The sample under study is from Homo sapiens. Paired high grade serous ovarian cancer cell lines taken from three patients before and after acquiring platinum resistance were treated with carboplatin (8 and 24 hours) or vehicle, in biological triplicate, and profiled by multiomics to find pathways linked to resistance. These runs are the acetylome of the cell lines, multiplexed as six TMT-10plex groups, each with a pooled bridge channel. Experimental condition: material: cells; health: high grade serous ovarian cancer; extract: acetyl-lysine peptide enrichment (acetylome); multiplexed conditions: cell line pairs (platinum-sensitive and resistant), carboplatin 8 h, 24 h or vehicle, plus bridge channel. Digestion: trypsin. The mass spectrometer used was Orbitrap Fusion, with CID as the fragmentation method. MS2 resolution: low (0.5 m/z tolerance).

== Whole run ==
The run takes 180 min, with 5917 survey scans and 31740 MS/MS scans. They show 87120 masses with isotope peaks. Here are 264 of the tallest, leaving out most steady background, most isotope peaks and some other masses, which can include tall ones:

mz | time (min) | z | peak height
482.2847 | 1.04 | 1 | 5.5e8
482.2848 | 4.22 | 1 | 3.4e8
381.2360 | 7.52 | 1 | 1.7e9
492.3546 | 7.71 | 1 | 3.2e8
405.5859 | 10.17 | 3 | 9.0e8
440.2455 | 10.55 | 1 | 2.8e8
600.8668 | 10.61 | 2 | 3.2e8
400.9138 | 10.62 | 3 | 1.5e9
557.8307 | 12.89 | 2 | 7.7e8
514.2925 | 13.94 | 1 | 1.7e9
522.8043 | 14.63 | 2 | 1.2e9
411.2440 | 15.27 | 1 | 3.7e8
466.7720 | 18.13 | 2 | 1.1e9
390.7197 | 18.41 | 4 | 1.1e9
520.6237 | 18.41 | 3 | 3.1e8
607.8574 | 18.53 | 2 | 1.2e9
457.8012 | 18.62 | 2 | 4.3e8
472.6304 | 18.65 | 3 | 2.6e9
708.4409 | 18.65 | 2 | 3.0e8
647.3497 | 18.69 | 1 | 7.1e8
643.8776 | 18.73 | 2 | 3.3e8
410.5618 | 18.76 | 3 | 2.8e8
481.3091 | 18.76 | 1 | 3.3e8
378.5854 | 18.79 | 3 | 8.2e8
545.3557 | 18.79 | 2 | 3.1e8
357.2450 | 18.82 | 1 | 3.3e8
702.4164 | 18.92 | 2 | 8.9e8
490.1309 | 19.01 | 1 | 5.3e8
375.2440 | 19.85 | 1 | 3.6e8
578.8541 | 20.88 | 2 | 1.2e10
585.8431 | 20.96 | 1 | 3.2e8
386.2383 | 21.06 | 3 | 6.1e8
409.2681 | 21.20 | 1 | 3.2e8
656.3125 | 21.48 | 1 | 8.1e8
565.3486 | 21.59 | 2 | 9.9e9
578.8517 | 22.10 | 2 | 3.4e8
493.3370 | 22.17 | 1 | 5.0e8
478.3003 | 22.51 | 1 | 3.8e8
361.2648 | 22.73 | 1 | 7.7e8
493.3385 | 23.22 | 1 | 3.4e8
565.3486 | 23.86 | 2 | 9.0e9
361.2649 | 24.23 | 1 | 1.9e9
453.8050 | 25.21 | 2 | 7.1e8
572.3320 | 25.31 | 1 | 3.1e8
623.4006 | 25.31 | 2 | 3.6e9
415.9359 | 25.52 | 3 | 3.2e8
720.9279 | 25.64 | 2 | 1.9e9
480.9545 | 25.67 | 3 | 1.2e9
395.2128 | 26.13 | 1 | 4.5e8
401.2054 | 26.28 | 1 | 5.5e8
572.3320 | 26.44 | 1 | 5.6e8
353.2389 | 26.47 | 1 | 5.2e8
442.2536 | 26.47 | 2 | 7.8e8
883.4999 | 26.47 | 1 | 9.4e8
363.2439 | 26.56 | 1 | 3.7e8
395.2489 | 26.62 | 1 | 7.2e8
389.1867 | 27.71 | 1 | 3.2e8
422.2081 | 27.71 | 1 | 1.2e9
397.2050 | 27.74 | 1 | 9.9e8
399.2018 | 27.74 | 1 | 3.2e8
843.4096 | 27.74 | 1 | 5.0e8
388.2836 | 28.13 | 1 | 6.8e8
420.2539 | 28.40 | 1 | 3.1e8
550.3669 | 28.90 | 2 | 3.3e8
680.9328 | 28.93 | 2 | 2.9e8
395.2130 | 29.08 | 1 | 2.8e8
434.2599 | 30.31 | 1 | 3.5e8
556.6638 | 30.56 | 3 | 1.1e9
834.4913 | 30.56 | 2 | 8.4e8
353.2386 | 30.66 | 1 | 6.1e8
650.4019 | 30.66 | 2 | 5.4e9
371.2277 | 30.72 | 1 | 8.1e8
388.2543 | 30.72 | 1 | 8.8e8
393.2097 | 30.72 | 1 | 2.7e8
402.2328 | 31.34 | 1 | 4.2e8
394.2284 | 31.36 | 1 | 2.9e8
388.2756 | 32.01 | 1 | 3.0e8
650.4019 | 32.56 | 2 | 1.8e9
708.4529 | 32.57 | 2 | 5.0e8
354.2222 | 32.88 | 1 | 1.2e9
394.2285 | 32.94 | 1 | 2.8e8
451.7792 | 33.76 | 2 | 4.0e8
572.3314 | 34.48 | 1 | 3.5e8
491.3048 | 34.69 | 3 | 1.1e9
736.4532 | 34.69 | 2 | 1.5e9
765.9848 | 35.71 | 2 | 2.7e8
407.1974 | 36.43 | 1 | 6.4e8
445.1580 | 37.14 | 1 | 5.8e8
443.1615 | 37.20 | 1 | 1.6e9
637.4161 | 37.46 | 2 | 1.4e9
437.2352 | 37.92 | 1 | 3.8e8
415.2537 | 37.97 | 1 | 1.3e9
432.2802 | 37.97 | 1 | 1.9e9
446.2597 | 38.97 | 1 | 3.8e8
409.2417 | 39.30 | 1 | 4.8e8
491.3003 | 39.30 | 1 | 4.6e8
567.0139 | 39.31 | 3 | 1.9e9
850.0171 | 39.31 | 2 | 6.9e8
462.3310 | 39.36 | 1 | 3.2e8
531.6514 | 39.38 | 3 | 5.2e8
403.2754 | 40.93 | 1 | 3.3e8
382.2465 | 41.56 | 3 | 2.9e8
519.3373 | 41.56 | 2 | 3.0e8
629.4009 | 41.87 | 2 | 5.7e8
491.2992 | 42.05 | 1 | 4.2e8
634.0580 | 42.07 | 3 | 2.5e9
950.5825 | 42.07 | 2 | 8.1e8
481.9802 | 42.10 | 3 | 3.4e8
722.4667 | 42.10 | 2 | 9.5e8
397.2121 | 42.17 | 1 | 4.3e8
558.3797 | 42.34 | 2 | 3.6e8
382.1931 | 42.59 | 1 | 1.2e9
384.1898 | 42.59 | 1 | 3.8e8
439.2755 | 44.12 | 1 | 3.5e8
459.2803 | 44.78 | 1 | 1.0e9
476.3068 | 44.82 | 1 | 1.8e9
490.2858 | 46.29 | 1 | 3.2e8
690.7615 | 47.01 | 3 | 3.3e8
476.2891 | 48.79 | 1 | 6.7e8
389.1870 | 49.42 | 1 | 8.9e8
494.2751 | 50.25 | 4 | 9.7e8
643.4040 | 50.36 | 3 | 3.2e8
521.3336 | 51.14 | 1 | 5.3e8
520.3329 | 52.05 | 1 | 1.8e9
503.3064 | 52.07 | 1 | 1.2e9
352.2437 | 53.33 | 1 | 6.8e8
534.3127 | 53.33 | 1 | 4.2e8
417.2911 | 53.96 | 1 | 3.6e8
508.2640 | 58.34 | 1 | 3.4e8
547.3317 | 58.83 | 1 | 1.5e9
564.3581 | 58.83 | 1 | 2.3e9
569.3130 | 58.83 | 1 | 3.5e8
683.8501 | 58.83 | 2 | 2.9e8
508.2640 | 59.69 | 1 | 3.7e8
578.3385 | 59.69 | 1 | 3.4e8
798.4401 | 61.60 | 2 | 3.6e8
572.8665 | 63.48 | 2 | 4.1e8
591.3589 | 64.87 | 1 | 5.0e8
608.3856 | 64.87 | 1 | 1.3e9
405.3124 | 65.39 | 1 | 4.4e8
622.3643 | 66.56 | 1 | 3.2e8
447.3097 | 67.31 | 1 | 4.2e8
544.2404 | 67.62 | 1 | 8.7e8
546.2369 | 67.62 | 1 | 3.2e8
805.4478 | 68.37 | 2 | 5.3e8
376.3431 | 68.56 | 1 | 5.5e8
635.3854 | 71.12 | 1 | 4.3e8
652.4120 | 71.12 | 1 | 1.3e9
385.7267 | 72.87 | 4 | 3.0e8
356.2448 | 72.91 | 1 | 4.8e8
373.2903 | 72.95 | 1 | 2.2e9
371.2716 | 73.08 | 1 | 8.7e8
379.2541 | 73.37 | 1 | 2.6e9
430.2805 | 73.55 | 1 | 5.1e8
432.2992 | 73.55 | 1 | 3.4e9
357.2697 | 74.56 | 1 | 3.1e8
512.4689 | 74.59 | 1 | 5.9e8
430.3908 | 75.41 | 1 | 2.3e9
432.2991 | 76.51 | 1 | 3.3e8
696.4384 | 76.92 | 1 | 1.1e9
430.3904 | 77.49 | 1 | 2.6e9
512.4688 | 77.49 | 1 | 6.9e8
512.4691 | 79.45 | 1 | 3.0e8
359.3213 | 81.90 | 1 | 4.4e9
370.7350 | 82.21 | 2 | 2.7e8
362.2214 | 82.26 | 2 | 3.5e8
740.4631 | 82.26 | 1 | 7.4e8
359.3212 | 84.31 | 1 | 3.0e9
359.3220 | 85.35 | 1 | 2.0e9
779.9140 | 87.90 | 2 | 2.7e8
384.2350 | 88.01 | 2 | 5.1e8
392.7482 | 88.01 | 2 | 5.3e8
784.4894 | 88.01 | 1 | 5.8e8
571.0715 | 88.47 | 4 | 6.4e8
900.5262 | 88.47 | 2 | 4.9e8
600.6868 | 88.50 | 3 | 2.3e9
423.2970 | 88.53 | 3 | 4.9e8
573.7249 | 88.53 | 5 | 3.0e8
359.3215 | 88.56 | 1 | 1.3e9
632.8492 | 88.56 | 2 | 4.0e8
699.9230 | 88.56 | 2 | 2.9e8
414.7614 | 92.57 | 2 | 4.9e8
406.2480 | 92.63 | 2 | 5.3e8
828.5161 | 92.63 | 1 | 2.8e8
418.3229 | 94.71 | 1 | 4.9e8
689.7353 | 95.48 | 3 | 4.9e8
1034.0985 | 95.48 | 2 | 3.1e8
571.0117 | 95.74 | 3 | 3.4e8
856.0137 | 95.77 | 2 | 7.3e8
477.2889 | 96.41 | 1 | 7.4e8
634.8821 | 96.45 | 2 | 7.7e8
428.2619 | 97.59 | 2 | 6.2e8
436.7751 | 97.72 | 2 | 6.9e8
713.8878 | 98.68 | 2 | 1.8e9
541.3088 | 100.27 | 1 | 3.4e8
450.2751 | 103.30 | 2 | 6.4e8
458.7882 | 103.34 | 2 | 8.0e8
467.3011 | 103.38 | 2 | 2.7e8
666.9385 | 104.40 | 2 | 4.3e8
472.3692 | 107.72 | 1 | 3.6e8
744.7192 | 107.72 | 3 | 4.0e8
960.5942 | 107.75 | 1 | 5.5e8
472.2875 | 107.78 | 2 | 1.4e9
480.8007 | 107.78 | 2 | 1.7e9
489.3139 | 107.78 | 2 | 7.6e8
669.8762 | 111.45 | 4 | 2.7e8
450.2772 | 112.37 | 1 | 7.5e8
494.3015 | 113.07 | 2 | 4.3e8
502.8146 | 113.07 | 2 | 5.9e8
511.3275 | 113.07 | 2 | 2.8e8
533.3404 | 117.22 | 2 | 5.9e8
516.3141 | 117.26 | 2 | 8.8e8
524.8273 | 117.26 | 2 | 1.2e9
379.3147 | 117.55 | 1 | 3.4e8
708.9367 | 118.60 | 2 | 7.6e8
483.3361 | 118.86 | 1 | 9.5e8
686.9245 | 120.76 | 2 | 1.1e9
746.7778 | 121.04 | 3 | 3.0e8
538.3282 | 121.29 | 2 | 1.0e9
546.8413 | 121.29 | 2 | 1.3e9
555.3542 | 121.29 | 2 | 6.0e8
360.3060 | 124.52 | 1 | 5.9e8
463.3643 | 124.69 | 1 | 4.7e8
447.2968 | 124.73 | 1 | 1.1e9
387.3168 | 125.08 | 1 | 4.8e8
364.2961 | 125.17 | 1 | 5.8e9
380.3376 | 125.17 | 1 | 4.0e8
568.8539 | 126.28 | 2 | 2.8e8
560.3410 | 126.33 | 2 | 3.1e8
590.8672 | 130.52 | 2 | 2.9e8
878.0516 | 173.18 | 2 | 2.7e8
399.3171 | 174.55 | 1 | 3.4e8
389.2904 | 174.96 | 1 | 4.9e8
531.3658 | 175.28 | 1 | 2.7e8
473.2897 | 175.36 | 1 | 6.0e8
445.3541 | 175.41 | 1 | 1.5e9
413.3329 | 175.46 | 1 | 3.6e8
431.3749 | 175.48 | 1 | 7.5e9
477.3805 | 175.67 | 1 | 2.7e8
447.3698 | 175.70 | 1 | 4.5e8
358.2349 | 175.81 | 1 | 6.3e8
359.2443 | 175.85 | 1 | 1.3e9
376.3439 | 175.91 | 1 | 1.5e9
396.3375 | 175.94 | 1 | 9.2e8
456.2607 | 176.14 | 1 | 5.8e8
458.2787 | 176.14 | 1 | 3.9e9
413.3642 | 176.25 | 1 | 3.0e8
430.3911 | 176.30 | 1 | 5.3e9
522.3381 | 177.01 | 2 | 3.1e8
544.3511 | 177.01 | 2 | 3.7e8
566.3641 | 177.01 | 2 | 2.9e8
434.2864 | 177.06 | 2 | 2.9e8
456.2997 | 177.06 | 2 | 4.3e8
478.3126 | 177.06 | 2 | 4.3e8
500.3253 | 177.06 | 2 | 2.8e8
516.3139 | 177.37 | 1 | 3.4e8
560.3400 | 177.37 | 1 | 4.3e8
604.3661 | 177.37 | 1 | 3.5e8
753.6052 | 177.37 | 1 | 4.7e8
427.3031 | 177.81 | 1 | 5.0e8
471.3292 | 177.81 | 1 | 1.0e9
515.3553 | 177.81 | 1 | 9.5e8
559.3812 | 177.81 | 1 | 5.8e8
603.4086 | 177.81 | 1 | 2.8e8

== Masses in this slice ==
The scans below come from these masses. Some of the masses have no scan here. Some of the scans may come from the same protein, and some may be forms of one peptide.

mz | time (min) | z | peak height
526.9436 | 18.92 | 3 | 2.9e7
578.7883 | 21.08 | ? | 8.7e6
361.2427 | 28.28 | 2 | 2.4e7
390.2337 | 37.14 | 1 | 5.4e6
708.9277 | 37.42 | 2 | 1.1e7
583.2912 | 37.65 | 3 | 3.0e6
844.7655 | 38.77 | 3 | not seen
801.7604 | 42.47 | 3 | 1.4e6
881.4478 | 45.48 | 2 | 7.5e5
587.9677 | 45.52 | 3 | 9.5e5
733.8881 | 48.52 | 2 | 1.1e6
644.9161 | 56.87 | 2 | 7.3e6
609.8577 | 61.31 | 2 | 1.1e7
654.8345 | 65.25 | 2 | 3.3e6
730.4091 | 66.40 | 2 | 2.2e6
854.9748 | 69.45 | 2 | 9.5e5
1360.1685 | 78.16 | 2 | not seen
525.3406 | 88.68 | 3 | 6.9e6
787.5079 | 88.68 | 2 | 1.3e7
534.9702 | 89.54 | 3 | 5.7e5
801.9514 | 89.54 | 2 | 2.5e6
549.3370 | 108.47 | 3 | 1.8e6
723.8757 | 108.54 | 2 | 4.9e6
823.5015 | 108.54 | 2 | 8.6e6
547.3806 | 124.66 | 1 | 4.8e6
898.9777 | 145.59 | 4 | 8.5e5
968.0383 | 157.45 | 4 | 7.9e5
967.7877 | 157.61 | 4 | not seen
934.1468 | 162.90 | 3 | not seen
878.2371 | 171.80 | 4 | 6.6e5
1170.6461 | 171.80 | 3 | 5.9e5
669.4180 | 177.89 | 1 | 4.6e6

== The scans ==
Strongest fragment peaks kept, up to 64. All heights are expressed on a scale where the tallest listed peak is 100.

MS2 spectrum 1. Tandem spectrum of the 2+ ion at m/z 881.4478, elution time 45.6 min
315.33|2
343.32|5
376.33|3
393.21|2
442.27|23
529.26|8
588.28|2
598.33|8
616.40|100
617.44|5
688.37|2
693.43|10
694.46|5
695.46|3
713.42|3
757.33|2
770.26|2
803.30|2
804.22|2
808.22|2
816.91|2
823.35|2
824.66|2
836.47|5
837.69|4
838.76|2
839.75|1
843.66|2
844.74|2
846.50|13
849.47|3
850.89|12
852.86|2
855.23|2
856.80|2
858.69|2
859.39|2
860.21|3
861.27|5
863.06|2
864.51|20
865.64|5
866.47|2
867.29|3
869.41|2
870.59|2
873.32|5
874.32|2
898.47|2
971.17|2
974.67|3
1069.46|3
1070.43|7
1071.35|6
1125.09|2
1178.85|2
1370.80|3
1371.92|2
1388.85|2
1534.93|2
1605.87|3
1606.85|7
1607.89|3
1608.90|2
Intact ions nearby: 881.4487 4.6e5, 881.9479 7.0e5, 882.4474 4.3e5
Peak annotations: 376.33 [y1], 693.43 [y3], 694.46 [y3 M+1], 1069.46 [b7]
Best candidate: [TMT6plex]-YSC[Carbamidomethyl]QEGDK[Acetyl]FK[TMT6plex] (90%)
Source protein: Protein S100-A2 (S100A2, P29034)

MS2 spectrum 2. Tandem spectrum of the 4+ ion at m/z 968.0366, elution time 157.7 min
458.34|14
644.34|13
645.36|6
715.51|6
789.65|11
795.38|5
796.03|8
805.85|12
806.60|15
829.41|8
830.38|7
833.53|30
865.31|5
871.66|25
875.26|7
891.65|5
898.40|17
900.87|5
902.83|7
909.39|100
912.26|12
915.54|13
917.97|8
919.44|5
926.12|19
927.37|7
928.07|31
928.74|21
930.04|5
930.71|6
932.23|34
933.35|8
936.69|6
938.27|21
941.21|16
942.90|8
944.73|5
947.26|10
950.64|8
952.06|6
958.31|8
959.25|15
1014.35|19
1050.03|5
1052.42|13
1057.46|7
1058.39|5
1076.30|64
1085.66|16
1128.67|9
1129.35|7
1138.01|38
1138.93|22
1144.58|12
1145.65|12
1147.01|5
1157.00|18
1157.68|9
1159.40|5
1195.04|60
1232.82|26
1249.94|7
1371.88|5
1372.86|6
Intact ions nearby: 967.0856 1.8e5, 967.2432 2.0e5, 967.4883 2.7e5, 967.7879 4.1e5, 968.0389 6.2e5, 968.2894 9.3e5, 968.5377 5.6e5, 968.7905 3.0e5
Peak annotations: 458.34 [y4], 644.34 [y5], 645.36 [y5 M+1], 715.51 [y6], 805.85 [b10++], 829.41 [y7], 833.53 [b18+++], 871.66 [b19+++], 909.39 [b20+++], 912.26 [b12++], 938.27 [b21+++], 958.31 [y8], 1014.35 [b23+++], 1050.03 [b14++], 1052.42 [b24+++], 1057.46 [y9], 1058.39 [y9 M+1], 1076.30 [b25+++], 1085.66 [b15++], 1138.01 [b26+++], 1144.58 [y10], 1157.00 [b27+++], 1195.04 [b28+++], 1249.94 [b18++], 1371.88 [y12]
Best candidate: [TMT6plex]-HVILGTQQFK[TMT6plex]PN[Deamidated]EFASQINLSVENAWGILR (40%); [TMT6plex]-HVILGTQQFK[TMT6plex]PNEFASQINLSVENAWGILR isolated at M+1 (35%); [TMT6plex]-HVILGTQQ[Deamidated]FK[TMT6plex]PNEFASQINLSVENAWGILR (10%); [TMT6plex]-HVILGTQ[Deamidated]QFK[TMT6plex]PNEFASQINLSVENAWGILR (10%)
Source protein: Eukaryotic translation initiation factor 3 subunit D (EIF3D, O15371)

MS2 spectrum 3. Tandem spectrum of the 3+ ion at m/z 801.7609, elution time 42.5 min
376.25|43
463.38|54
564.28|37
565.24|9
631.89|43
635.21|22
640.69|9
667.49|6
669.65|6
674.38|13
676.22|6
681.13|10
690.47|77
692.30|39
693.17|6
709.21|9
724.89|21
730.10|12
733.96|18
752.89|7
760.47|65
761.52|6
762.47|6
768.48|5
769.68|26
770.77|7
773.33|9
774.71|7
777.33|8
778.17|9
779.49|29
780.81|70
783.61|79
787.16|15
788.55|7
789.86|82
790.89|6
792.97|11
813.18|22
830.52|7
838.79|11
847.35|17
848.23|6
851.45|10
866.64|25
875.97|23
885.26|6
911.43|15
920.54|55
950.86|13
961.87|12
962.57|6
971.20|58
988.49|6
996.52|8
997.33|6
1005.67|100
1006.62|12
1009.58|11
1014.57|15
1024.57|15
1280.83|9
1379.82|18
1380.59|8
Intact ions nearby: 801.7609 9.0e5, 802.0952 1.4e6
Peak annotations: 376.25 [y1], 463.38 [y2], 564.28 [y3], 635.21 [y4], 640.69 [b11++], 674.38 [y5-H2O], 690.47 [b12++], 692.30 [y5], 693.17 [y5 M+1], 760.47 [b14-H2O++], 769.68 [b14++], 777.33 [y14++], 779.49 [y6], 813.18 [b15++], 851.45 [b7], 866.64 [y7], 875.97 [b17-H2O++], 885.26 [b17++], 971.20 [b19++], 1005.67 [b20-H2O++], 1009.58 [b9], 1014.57 [b20++], 1024.57 [y9], 1280.83 [b11], 1379.82 [b12]
Best candidate: [TMT6plex]-TYAGGTASATK[Acetyl]VSASSGATSK[TMT6plex] (99%)
Source protein: Isoform 5 of Calpastatin (CAST, P20810-5)

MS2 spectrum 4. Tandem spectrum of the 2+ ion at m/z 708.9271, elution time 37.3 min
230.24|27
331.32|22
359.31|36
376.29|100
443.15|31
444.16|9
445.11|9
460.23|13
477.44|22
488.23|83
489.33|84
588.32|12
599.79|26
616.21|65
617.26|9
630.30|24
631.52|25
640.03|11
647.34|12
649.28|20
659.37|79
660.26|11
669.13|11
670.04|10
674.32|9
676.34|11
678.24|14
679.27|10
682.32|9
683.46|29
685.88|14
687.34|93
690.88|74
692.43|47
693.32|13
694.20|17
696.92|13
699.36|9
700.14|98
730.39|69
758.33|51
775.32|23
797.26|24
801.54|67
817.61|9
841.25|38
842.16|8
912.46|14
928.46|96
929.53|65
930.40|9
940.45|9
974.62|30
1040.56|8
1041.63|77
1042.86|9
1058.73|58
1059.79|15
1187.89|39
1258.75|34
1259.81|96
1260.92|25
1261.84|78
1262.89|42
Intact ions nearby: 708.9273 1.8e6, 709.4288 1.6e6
Peak annotations: 331.32 [a1], 359.31 [b1], 376.29 [y1], 460.23 [a2], 488.23 [b2], 489.33 [y2], 588.32 [a3], 616.21 [b3], 617.26 [b3 M+1], 659.37 [y3], 660.26 [y3 M+1], 687.34 [b4], 700.14 [prec-H2O++], 730.39 [y4], 758.33 [b5], 801.54 [y5], 928.46 [b6], 929.53 [y6], 930.40 [y6 M+1], 1040.56 [y7-H2O], 1041.63 [b7], 1058.73 [y7], 1059.79 [y7 M+1]
Best candidate: [TMT6plex]-EEQAAK[Acetyl]LK[TMT6plex] (99%)
Source protein: Ras-associated and pleckstrin homology domains-containing protein 1 (RAPH1, Q70E73)

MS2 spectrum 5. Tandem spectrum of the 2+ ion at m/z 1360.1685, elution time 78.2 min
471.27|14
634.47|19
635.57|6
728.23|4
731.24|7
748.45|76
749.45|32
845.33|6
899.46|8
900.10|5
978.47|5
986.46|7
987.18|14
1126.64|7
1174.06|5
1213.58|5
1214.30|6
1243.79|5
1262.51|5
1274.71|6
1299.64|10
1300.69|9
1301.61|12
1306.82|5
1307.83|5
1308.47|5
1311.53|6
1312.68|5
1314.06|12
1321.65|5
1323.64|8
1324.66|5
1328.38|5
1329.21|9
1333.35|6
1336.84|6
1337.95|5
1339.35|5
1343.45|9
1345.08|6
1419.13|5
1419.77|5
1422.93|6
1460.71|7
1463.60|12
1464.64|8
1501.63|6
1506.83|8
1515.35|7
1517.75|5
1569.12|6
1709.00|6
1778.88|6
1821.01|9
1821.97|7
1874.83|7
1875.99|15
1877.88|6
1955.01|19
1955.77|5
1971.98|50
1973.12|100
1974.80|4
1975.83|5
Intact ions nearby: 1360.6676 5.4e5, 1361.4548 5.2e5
Peak annotations: 471.27 [b2], 634.47 [b3], 635.57 [b3 M+1], 748.45 [b4], 749.45 [b4 M+1], 899.46 [y7], 986.46 [y17++], 1126.64 [y9], 1213.58 [y10], 1419.77 [b10], 1463.60 [y12], 1464.64 [y12 M+1], 1506.83 [b11], 1821.01 [b14], 1821.97 [b14 M+1], 1874.83 [y16], 1877.88 [b15], 1955.01 [y17-NH3], 1971.98 [y17]
Best candidate: [TMT6plex]-QIYNPPSGK[Acetyl]YSSNLGNFNYER (99%)
Source protein: a variant or close relative of Apoptosis inhibitor 5 (API5, Q9BZZ5)

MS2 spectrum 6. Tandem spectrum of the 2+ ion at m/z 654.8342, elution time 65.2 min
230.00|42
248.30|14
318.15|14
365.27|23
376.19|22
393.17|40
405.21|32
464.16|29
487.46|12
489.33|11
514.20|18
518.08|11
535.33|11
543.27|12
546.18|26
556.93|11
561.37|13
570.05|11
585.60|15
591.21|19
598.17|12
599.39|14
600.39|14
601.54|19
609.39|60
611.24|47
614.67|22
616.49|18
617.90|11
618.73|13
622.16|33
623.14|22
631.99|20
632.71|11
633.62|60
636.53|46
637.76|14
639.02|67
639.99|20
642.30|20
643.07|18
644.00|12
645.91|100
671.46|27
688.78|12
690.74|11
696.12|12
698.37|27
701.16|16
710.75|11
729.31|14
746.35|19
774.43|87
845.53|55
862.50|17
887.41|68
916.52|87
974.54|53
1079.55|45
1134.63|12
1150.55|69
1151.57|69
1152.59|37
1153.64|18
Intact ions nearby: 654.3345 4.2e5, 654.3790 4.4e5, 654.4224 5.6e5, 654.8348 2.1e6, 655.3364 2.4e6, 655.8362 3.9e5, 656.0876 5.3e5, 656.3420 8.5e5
Peak annotations: 318.15 [y2-NH3], 365.27 [a1], 393.17 [b1], 464.16 [b2], 535.33 [y4], 611.24 [b3], 645.91 [prec-H2O++], 698.37 [y5], 774.43 [b4], 845.53 [y6], 887.41 [b5], 916.52 [y7], 974.54 [b6], 1134.63 [b7]
Best candidate: [TMT6plex]-YAFYLSC[Carbamidomethyl]R (99%)
Source protein: NACHT, LRR and PYD domains-containing protein 2 (NLRP2, Q9NX02)

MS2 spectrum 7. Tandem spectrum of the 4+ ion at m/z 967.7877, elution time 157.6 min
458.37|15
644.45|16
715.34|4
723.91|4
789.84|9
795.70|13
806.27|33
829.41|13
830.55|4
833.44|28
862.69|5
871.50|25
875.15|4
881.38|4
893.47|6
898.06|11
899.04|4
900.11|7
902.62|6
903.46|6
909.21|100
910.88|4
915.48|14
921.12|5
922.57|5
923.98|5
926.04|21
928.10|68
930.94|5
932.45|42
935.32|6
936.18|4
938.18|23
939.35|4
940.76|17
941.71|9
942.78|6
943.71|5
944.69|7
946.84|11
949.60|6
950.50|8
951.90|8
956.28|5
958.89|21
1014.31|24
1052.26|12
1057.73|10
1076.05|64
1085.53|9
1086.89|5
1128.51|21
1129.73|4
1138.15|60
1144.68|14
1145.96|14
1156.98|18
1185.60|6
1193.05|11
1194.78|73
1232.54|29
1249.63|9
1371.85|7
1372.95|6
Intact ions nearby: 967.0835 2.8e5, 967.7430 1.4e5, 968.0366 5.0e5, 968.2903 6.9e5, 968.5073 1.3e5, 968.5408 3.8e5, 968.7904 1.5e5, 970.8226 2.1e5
Peak annotations: 458.37 [y4], 644.45 [y5], 715.34 [y6], 795.70 [b17+++], 806.27 [b10++], 829.41 [y7], 830.55 [y7 M+1], 833.44 [b18+++], 871.50 [b19+++], 909.21 [b20+++], 938.18 [b21+++], 1052.26 [b24+++], 1057.73 [y9], 1076.05 [b25+++ or b15-H2O++], 1085.53 [b15++], 1128.51 [b16++], 1144.68 [y10], 1156.98 [b27+++], 1193.05 [b17++], 1194.78 [b28+++], 1249.63 [b18++], 1371.85 [y12], 1372.95 [y12 M+1]
Best candidate: [TMT6plex]-HVILGTQQFK[TMT6plex]PNEFASQINLSVENAWGILR (99%)
Source protein: Eukaryotic translation initiation factor 3 subunit D (EIF3D, O15371)

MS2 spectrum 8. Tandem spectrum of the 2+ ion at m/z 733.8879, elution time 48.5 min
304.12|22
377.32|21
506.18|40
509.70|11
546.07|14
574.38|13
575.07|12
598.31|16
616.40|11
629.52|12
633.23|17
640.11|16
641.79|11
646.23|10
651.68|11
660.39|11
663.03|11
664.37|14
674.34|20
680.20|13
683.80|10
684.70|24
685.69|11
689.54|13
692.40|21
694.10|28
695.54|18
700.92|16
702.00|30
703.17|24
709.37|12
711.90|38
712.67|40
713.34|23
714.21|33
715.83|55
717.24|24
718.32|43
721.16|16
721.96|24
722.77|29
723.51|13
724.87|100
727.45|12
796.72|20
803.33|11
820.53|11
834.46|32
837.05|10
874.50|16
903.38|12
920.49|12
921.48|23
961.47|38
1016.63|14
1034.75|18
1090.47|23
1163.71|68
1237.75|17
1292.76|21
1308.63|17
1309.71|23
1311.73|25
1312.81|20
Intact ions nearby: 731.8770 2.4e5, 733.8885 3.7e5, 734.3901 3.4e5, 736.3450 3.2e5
Peak annotations: 304.12 [y2], 377.32 [b1], 506.18 [b2], 633.23 [y5], 646.23 [b4-H2O], 664.37 [b4], 724.87 [prec-H2O++], 803.33 [y6], 834.46 [b5], 874.50 [y7], 903.38 [b6-H2O], 921.48 [b6], 961.47 [y8], 1016.63 [b7-H2O], 1090.47 [y9], 1163.71 [b8], 1292.76 [b9]
Best candidate: [TMT6plex]-FESAK[Acetyl]SIEER (99%)
Source protein: CWF19-like protein 2 (CWF19L2, Q2TBE0)

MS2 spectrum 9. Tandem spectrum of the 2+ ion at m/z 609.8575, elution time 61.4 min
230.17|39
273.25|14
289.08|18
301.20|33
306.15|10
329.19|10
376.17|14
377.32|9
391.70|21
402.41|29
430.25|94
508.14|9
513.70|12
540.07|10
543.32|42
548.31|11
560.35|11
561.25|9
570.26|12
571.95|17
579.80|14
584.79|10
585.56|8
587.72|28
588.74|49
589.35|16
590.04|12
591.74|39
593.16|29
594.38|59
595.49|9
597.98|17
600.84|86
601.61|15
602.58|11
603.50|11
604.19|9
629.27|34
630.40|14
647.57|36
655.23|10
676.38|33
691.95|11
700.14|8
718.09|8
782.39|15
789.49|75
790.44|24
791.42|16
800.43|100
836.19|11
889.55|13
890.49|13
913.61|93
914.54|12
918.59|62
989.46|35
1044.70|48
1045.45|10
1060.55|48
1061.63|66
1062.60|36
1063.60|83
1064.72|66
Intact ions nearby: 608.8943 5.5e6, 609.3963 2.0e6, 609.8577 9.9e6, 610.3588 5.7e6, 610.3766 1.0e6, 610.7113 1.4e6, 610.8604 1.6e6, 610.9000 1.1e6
Peak annotations: 273.25 [a1], 301.20 [b1], 306.15 [y2], 430.25 [b2], 543.32 [b3], 589.35 [y4], 600.84 [prec-H2O++], 676.38 [y5], 782.39 [b5-H2O], 789.49 [y6], 790.44 [y6 M+1], 800.43 [b5], 913.61 [b6], 914.54 [b6 M+1], 918.59 [y7], 1044.70 [b7]
Best candidate: [TMT6plex]-AEISK[Acetyl]IMR (99%)
Source protein: OCIA domain-containing protein 2 (OCIAD2, Q56VL3)

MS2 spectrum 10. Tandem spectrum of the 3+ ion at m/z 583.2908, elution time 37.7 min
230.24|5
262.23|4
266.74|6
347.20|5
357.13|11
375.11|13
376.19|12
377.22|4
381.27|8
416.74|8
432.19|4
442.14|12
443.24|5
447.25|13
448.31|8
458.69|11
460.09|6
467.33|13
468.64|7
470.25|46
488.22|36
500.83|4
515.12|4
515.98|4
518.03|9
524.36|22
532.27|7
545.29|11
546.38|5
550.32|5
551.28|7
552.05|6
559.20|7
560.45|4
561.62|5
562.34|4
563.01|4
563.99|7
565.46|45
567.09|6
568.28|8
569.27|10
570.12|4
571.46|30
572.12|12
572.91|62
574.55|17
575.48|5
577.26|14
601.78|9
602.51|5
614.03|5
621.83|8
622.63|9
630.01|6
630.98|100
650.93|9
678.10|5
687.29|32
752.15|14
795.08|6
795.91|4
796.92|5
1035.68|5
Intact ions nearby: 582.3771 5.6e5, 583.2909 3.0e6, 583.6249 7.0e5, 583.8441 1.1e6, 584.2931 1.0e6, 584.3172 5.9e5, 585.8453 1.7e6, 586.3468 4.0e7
Peak annotations: -
Best candidate: not identified

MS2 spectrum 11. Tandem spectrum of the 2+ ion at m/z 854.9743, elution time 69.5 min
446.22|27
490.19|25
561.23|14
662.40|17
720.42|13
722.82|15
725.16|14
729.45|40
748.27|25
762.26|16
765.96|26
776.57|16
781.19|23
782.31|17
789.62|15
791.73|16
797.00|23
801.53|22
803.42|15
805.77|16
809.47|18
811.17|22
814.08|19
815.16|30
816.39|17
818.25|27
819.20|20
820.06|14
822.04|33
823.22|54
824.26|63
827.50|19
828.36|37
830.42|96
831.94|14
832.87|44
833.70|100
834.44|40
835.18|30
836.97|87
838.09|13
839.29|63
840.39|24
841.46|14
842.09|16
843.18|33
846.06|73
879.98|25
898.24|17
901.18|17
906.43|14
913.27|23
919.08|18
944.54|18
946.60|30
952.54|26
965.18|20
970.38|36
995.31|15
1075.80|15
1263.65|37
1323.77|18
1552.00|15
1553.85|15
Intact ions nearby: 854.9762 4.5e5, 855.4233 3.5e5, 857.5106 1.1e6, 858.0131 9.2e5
Peak annotations: 446.22 [y3], 561.23 [y4], 662.40 [y11++], 720.42 [a5], 748.27 [b5], 830.42 [b6-NH3], 846.06 [prec-H2O++], 944.54 [y8-NH3], 1263.65 [b10], 1323.77 [y11]
Best candidate: [TMT6plex]-GVTFNVTTVDTK[Acetyl]R (90%)
Source protein: Chloride intracellular channel protein 1 (CLIC1, O00299)

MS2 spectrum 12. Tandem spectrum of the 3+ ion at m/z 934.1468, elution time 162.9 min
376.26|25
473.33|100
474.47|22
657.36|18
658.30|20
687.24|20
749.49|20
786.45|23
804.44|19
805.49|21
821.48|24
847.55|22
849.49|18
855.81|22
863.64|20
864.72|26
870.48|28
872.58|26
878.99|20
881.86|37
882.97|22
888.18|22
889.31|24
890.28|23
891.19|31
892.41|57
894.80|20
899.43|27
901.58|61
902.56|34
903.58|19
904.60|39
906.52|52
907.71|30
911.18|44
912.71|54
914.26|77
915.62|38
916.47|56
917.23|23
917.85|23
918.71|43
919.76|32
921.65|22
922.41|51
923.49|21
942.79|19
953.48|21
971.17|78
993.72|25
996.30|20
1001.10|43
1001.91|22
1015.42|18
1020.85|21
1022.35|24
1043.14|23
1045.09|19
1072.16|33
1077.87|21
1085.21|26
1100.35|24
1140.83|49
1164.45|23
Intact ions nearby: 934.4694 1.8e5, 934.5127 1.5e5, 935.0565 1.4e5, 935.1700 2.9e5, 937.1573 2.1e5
Peak annotations: 376.26 [y1], 473.33 [y2], 474.47 [y2 M+1], 657.36 [b4], 658.30 [y4], 892.41 [b13++], 1022.35 [b7], 1072.16 [y16++], 1100.35 [b17++], 1164.45 [b18++]
Best candidate: [TMT6plex]-EGQLYAMELQGFWMDIGQPK[TMT6plex] isolated at M+1 (40%); another sequence or form (60%)
Source protein: Mannose-1-phosphate guanylyltransferase catalytic subunit beta (GMPPB, Q9Y5P6), if the peptide is right

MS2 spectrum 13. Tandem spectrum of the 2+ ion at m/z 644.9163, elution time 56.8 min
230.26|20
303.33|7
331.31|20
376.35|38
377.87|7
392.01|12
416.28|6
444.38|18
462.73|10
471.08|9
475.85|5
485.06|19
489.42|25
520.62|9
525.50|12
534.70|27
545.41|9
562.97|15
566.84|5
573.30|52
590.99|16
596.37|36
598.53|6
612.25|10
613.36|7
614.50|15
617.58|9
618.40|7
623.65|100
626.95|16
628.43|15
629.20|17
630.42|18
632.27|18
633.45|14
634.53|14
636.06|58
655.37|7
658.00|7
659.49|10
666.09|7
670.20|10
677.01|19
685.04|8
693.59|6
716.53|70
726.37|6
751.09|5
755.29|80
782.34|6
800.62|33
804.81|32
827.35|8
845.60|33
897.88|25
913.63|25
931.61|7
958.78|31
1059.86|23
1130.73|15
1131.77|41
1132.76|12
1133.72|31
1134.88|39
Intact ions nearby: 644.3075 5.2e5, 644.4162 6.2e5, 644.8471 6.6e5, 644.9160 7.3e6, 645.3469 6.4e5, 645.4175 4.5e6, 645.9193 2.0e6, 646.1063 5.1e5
Peak annotations: 303.33 [a1], 331.31 [b1], 376.35 [y1], 416.28 [a2], 444.38 [b2], 489.42 [y2], 545.41 [a3], 573.30 [b3], 630.42 [b4], 636.06 [prec-H2O++], 659.49 [y3], 716.53 [y4], 800.62 [b5], 845.60 [y5], 913.63 [b6], 958.78 [y6]
Best candidate: [TMT6plex]-TLEGK[Acetyl]LK[TMT6plex] (99%)
Source protein: Negative elongation factor E (NELFE, P18615)

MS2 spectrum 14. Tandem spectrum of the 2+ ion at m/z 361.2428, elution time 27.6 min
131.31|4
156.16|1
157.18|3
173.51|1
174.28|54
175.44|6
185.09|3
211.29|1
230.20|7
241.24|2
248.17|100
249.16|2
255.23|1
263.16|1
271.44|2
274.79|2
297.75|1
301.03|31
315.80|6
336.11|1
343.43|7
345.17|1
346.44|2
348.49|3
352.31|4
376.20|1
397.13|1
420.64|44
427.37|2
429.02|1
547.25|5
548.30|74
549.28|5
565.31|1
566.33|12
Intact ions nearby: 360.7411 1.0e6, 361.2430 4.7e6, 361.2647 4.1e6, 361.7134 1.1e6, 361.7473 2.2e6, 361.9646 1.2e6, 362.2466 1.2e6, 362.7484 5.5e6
Peak annotations: -
Best candidate: unidentified

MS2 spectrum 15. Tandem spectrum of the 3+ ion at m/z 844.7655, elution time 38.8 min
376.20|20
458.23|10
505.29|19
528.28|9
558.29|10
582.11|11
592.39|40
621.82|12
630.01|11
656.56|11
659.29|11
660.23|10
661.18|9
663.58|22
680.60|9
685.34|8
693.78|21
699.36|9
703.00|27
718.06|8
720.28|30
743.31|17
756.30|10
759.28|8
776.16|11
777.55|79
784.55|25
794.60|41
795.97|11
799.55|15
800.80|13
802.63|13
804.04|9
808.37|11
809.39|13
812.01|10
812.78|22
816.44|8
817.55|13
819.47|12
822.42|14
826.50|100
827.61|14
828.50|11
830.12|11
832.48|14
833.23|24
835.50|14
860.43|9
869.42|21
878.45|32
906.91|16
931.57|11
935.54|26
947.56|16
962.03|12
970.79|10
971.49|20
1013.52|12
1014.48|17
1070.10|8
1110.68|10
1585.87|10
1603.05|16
Peak annotations: 376.20 [y1], 505.29 [y2], 558.29 [b3], 592.39 [y3], 659.29 [y17+++], 663.58 [y4], 703.00 [b12-H2O++], 720.28 [y5], 743.31 [b5], 777.55 [y6], 784.55 [b13-H2O++], 869.42 [b14-H2O++], 878.45 [b14++], 906.91 [b15++], 931.57 [b7], 935.54 [b16++], 947.56 [y7], 962.03 [b17-H2O++], 1014.48 [b18++], 1070.10 [b19-H2O++], 1110.68 [y8], 1585.87 [b13]
Best candidate: [TMT6plex]-QLSGQSTSSDTTYK[Acetyl]GGASEK[TMT6plex] (99%)
Source protein: Transcription factor 20 (TCF20, Q9UGU0)

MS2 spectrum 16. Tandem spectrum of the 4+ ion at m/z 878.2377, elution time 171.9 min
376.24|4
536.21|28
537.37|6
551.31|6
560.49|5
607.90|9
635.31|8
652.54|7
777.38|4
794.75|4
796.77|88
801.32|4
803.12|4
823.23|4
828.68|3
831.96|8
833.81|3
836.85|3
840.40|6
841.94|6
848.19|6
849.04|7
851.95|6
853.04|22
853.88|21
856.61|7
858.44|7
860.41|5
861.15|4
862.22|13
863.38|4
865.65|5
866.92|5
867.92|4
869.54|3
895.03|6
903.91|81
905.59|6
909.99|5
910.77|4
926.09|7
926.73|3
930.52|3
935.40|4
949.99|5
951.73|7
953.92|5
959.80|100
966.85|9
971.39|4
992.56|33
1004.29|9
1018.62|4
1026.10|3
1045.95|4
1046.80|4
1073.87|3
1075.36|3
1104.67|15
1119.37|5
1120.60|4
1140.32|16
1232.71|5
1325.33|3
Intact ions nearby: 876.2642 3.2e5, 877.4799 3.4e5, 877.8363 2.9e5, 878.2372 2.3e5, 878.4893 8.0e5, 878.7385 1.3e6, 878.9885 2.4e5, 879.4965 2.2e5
Peak annotations: 376.24 [y1], 536.21 [y2], 537.37 [y2 M+1], 635.31 [y3], 796.77 [y11++], 853.04 [y12++], 862.22 [y5], 863.38 [y5 M+1], 903.91 [b14++], 959.80 [b15++], 966.85 [y14++], 992.56 [b24+++], 1018.62 [b7], 1119.37 [b8], 1232.71 [b9]
Best candidate: [TMT6plex]-FLDGNELTLADC[Carbamidomethyl]NLLPK[Acetyl]LHIVQVVC[Carbamidomethyl]K[TMT6plex] (99%)
Source protein: Chloride intracellular channel protein 1 (CLIC1, O00299)

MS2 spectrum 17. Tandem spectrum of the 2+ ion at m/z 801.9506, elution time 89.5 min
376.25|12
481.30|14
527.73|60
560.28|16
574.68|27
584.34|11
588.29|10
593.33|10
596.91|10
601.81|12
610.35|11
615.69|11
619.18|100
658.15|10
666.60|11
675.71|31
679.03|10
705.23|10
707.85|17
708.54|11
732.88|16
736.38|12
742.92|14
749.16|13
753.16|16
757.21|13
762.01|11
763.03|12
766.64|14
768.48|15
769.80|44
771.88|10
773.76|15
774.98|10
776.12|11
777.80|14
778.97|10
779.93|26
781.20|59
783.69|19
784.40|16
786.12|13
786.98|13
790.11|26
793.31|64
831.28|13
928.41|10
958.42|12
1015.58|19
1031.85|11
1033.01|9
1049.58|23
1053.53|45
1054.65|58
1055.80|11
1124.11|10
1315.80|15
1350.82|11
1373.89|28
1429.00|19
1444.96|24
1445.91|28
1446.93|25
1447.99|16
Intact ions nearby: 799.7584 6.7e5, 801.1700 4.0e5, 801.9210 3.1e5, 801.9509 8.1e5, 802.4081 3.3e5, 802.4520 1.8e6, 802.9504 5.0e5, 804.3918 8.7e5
Peak annotations: 675.71 [b4], 793.31 [prec-H2O++], 1015.58 [y8 or b7-NH3], 1315.80 [b9], 1429.00 [b10]
Best candidate: [TMT6plex]-PNFSGNWK[Acetyl]IIR (90%)
Source protein: Cellular retinoic acid-binding protein 2 (CRABP2, P29373)

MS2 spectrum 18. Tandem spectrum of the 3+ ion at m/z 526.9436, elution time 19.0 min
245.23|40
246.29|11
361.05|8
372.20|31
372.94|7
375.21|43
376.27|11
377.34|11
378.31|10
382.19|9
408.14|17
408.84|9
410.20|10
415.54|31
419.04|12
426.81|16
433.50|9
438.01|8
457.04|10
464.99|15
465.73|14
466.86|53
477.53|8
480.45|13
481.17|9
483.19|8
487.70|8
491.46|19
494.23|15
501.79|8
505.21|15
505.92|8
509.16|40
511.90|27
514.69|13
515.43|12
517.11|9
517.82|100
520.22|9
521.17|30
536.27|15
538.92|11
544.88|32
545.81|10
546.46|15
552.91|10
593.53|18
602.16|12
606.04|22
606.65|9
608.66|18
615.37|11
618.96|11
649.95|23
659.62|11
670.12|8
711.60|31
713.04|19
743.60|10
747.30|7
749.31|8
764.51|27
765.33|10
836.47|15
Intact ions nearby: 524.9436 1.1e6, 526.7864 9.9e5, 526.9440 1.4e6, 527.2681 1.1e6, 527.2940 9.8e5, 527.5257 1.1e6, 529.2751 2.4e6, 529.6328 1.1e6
Peak annotations: 372.20 [b5++], 375.21 [y4++], 415.54 [b6++], 419.04 [y5++], 480.45 [b7++], 487.70 [y7-H2O++], 491.46 [y2], 521.17 [prec-H2O+++], 544.88 [b8++], 749.31 [y4], 836.47 [y5]
Best candidate: [TMT6plex]-YGHGVSEEDK[TMT6plex] (40%); another sequence or form (60%)
Source protein: Contactin-1 (CNTN1, Q12860), if the peptide is right

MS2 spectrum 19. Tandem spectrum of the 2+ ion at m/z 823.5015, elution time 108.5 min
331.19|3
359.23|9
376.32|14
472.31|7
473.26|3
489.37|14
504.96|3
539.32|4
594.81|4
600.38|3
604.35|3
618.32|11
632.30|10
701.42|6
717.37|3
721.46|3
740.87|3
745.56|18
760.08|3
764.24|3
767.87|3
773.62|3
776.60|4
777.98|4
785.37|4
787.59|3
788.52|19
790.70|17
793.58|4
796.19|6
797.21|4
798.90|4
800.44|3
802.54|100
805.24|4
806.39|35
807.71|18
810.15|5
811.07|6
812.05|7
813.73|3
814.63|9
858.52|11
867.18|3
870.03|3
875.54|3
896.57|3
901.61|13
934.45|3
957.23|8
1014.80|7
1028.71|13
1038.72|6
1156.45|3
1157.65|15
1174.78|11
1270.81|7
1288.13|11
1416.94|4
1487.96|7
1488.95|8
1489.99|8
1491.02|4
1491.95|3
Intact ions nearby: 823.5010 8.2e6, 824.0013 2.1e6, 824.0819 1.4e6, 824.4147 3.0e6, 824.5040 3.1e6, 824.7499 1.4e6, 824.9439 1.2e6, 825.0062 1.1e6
Peak annotations: 331.19 [a1], 359.23 [b1], 376.32 [y1], 489.37 [y2], 600.38 [y3-H2O], 604.35 [a3], 618.32 [y3], 632.30 [b3], 745.56 [b4], 788.52 [y4], 814.63 [prec-H2O++], 858.52 [b5], 901.61 [y5], 1014.80 [y6], 1028.71 [b6], 1157.65 [b7], 1174.78 [y7]
Best candidate: [TMT6plex]-EIC[Carbamidomethyl]LLK[Acetyl]ELK[TMT6plex] (99%)
Source protein: Cyclin-dependent kinase 5 (CDK5, Q00535)

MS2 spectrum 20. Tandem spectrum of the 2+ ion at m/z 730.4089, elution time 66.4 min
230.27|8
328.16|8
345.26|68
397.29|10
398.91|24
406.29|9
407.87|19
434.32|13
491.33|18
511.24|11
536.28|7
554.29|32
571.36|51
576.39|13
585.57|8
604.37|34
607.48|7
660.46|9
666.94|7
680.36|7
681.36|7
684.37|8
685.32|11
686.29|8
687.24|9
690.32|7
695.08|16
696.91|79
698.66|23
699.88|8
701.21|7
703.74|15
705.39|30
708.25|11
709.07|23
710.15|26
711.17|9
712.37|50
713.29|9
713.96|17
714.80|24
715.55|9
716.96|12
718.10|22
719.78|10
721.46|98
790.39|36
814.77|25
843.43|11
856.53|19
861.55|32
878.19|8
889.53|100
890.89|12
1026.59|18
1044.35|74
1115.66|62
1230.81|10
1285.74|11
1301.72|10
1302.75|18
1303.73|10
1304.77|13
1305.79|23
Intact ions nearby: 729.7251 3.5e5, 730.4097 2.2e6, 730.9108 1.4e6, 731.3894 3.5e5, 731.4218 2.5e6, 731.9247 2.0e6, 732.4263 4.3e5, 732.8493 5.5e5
Peak annotations: 328.16 [y2-NH3], 345.26 [y2], 406.29 [a2], 434.32 [b2], 491.33 [b3], 554.29 [y4-NH3], 571.36 [y4], 576.39 [a4], 604.37 [b4], 721.46 [prec-H2O++], 790.39 [b6], 856.53 [y7], 889.53 [b7], 1026.59 [y9], 1115.66 [b9], 1285.74 [b10]
Best candidate: [TMT6plex]-GFGLEGVPEK[Acetyl]R (99%)
Source protein: Transcription factor 20 (TCF20, Q9UGU0)

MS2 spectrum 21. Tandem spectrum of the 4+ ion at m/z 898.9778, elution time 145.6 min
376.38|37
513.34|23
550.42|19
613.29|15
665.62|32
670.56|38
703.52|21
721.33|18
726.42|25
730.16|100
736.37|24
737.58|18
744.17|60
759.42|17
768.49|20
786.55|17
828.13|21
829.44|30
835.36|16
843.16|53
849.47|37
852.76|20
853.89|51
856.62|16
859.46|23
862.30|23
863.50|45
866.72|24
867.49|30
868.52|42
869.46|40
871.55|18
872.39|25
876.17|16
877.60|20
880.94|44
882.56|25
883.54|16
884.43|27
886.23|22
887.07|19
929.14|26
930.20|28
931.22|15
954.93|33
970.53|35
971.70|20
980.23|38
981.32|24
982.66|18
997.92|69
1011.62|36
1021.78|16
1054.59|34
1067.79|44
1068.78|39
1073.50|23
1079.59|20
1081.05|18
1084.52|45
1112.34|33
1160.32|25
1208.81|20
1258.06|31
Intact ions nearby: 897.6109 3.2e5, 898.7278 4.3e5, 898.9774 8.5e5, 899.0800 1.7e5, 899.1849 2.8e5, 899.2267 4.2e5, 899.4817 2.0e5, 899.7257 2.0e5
Peak annotations: 376.38 [y1], 513.34 [y2], 665.62 [y15+++], 768.49 [b5], 786.55 [y11++], 843.16 [y12++], 849.47 [b6-H2O], 859.46 [b14-H2O++], 867.49 [b6], 868.52 [b14++], 871.55 [y21+++], 929.14 [y14++], 954.93 [b16++], 997.92 [y15++], 1067.79 [b18++], 1079.59 [b8]
Best candidate: [TMT6plex]-IPNVDVLVGYADIHGDLLPINNDDNYHK[TMT6plex] isolated at M+1 (80%); another sequence or form (20%)
Source protein: Partitioning defective 6 homolog beta (PARD6B, Q9BYG5), if the peptide is right

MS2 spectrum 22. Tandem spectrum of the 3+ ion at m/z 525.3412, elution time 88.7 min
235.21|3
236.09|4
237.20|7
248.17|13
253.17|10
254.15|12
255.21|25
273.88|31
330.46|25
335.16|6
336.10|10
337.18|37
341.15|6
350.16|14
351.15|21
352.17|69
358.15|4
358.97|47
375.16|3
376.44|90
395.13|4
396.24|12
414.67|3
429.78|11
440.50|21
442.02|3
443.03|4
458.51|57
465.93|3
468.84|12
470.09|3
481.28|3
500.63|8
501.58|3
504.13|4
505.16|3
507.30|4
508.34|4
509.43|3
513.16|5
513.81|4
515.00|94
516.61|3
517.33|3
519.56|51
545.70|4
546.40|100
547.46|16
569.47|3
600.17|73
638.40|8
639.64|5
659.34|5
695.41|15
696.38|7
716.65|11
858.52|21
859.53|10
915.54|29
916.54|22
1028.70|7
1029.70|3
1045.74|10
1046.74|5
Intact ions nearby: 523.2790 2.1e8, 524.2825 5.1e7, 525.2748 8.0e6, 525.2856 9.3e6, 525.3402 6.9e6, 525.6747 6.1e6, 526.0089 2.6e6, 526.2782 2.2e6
Peak annotations: 273.88 [y2++], 330.46 [y3++], 358.97 [y4++], 376.44 [y1], 429.78 [b6++], 440.50 [y5++], 458.51 [b7++], 468.84 [y6++], 515.00 [b8++], 519.56 [prec-H2O+++], 546.40 [y2], 547.46 [y2 M+1], 600.17 [b9++], 638.40 [b4], 695.41 [b5], 696.38 [b5 M+1], 716.65 [y4], 858.52 [b6], 859.53 [b6 M+1], 915.54 [b7], 1028.70 [b8], 1029.70 [b8 M+1]
Best candidate: [TMT6plex]-LVPVGYGIK[Acetyl]K[TMT6plex] (99%)
Source protein: Elongation factor 1-beta (EEF1B2, P24534)

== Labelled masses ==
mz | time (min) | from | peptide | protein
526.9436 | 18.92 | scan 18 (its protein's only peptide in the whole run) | [TMT6plex]-YGHGVSEEDK[TMT6plex] (only a guess) | CNTN1, if the peptide is right (rests on one peptide)
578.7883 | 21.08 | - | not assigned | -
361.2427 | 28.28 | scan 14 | not assigned | -
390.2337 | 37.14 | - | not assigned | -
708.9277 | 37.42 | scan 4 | [TMT6plex]-EEQAAK[Acetyl]LK[TMT6plex] | RAPH1
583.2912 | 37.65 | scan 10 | not assigned | -
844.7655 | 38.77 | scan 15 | [TMT6plex]-QLSGQSTSSDTTYK[Acetyl]GGASEK[TMT6plex] | TCF20
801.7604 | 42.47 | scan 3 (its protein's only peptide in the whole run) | [TMT6plex]-TYAGGTASATK[Acetyl]VSASSGATSK[TMT6plex] | CAST (rests on one peptide)
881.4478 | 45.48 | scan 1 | [TMT6plex]-YSC[Carbamidomethyl]QEGDK[Acetyl]FK[TMT6plex] | S100A2
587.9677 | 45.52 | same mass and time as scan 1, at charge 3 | [TMT6plex]-YSC[Carbamidomethyl]QEGDK[Acetyl]FK[TMT6plex] | S100A2
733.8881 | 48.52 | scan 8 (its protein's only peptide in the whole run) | [TMT6plex]-FESAK[Acetyl]SIEER | CWF19L2 (rests on one peptide)
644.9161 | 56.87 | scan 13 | [TMT6plex]-TLEGK[Acetyl]LK[TMT6plex] | NELFE
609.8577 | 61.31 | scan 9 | [TMT6plex]-AEISK[Acetyl]IMR | OCIAD2
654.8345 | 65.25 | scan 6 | [TMT6plex]-YAFYLSC[Carbamidomethyl]R | NLRP2
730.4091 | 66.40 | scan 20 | [TMT6plex]-GFGLEGVPEK[Acetyl]R | TCF20
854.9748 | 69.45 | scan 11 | [TMT6plex]-GVTFNVTTVDTK[Acetyl]R | CLIC1
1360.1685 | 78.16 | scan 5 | [TMT6plex]-QIYNPPSGK[Acetyl]YSSNLGNFNYER | a variant or close relative of API5
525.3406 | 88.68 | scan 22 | [TMT6plex]-LVPVGYGIK[Acetyl]K[TMT6plex] | EEF1B2
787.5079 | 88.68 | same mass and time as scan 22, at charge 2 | [TMT6plex]-LVPVGYGIK[Acetyl]K[TMT6plex] | EEF1B2
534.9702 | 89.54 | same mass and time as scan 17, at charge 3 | [TMT6plex]-PNFSGNWK[Acetyl]IIR | CRABP2
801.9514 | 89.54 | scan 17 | [TMT6plex]-PNFSGNWK[Acetyl]IIR | CRABP2
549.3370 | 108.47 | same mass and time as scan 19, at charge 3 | [TMT6plex]-EIC[Carbamidomethyl]LLK[Acetyl]ELK[TMT6plex] | CDK5
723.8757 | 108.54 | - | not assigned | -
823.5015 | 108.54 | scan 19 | [TMT6plex]-EIC[Carbamidomethyl]LLK[Acetyl]ELK[TMT6plex] | CDK5
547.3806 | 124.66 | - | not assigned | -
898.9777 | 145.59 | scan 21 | [TMT6plex]-IPNVDVLVGYADIHGDLLPINNDDNYHK[TMT6plex] isolated at M+1 (uncertain) | PARD6B, if the peptide is right
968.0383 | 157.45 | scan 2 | [TMT6plex]-HVILGTQQFK[TMT6plex]PN[Deamidated]EFASQINLSVENAWGILR (modification uncertain) | EIF3D
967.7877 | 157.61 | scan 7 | [TMT6plex]-HVILGTQQFK[TMT6plex]PNEFASQINLSVENAWGILR | EIF3D
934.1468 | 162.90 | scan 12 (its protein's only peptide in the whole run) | [TMT6plex]-EGQLYAMELQGFWMDIGQPK[TMT6plex] isolated at M+1 (only a guess) | GMPPB, if the peptide is right (rests on one peptide)
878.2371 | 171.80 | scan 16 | [TMT6plex]-FLDGNELTLADC[Carbamidomethyl]NLLPK[Acetyl]LHIVQVVC[Carbamidomethyl]K[TMT6plex] | CLIC1
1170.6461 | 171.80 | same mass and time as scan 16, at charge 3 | [TMT6plex]-FLDGNELTLADC[Carbamidomethyl]NLLPK[Acetyl]LHIVQVVC[Carbamidomethyl]K[TMT6plex] | CLIC1
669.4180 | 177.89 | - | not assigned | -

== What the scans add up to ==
- Scans 11 and 16: 2 peptides of Chloride intracellular channel protein 1 (CLIC1, O00299). These scans cover residues 38-50 and 167-192 of its 241 residues.
- Scans 15 and 20: 2 peptides of Transcription factor 20 (TCF20, Q9UGU0). These scans cover residues 437-447 and 536-555 of its 1960 residues.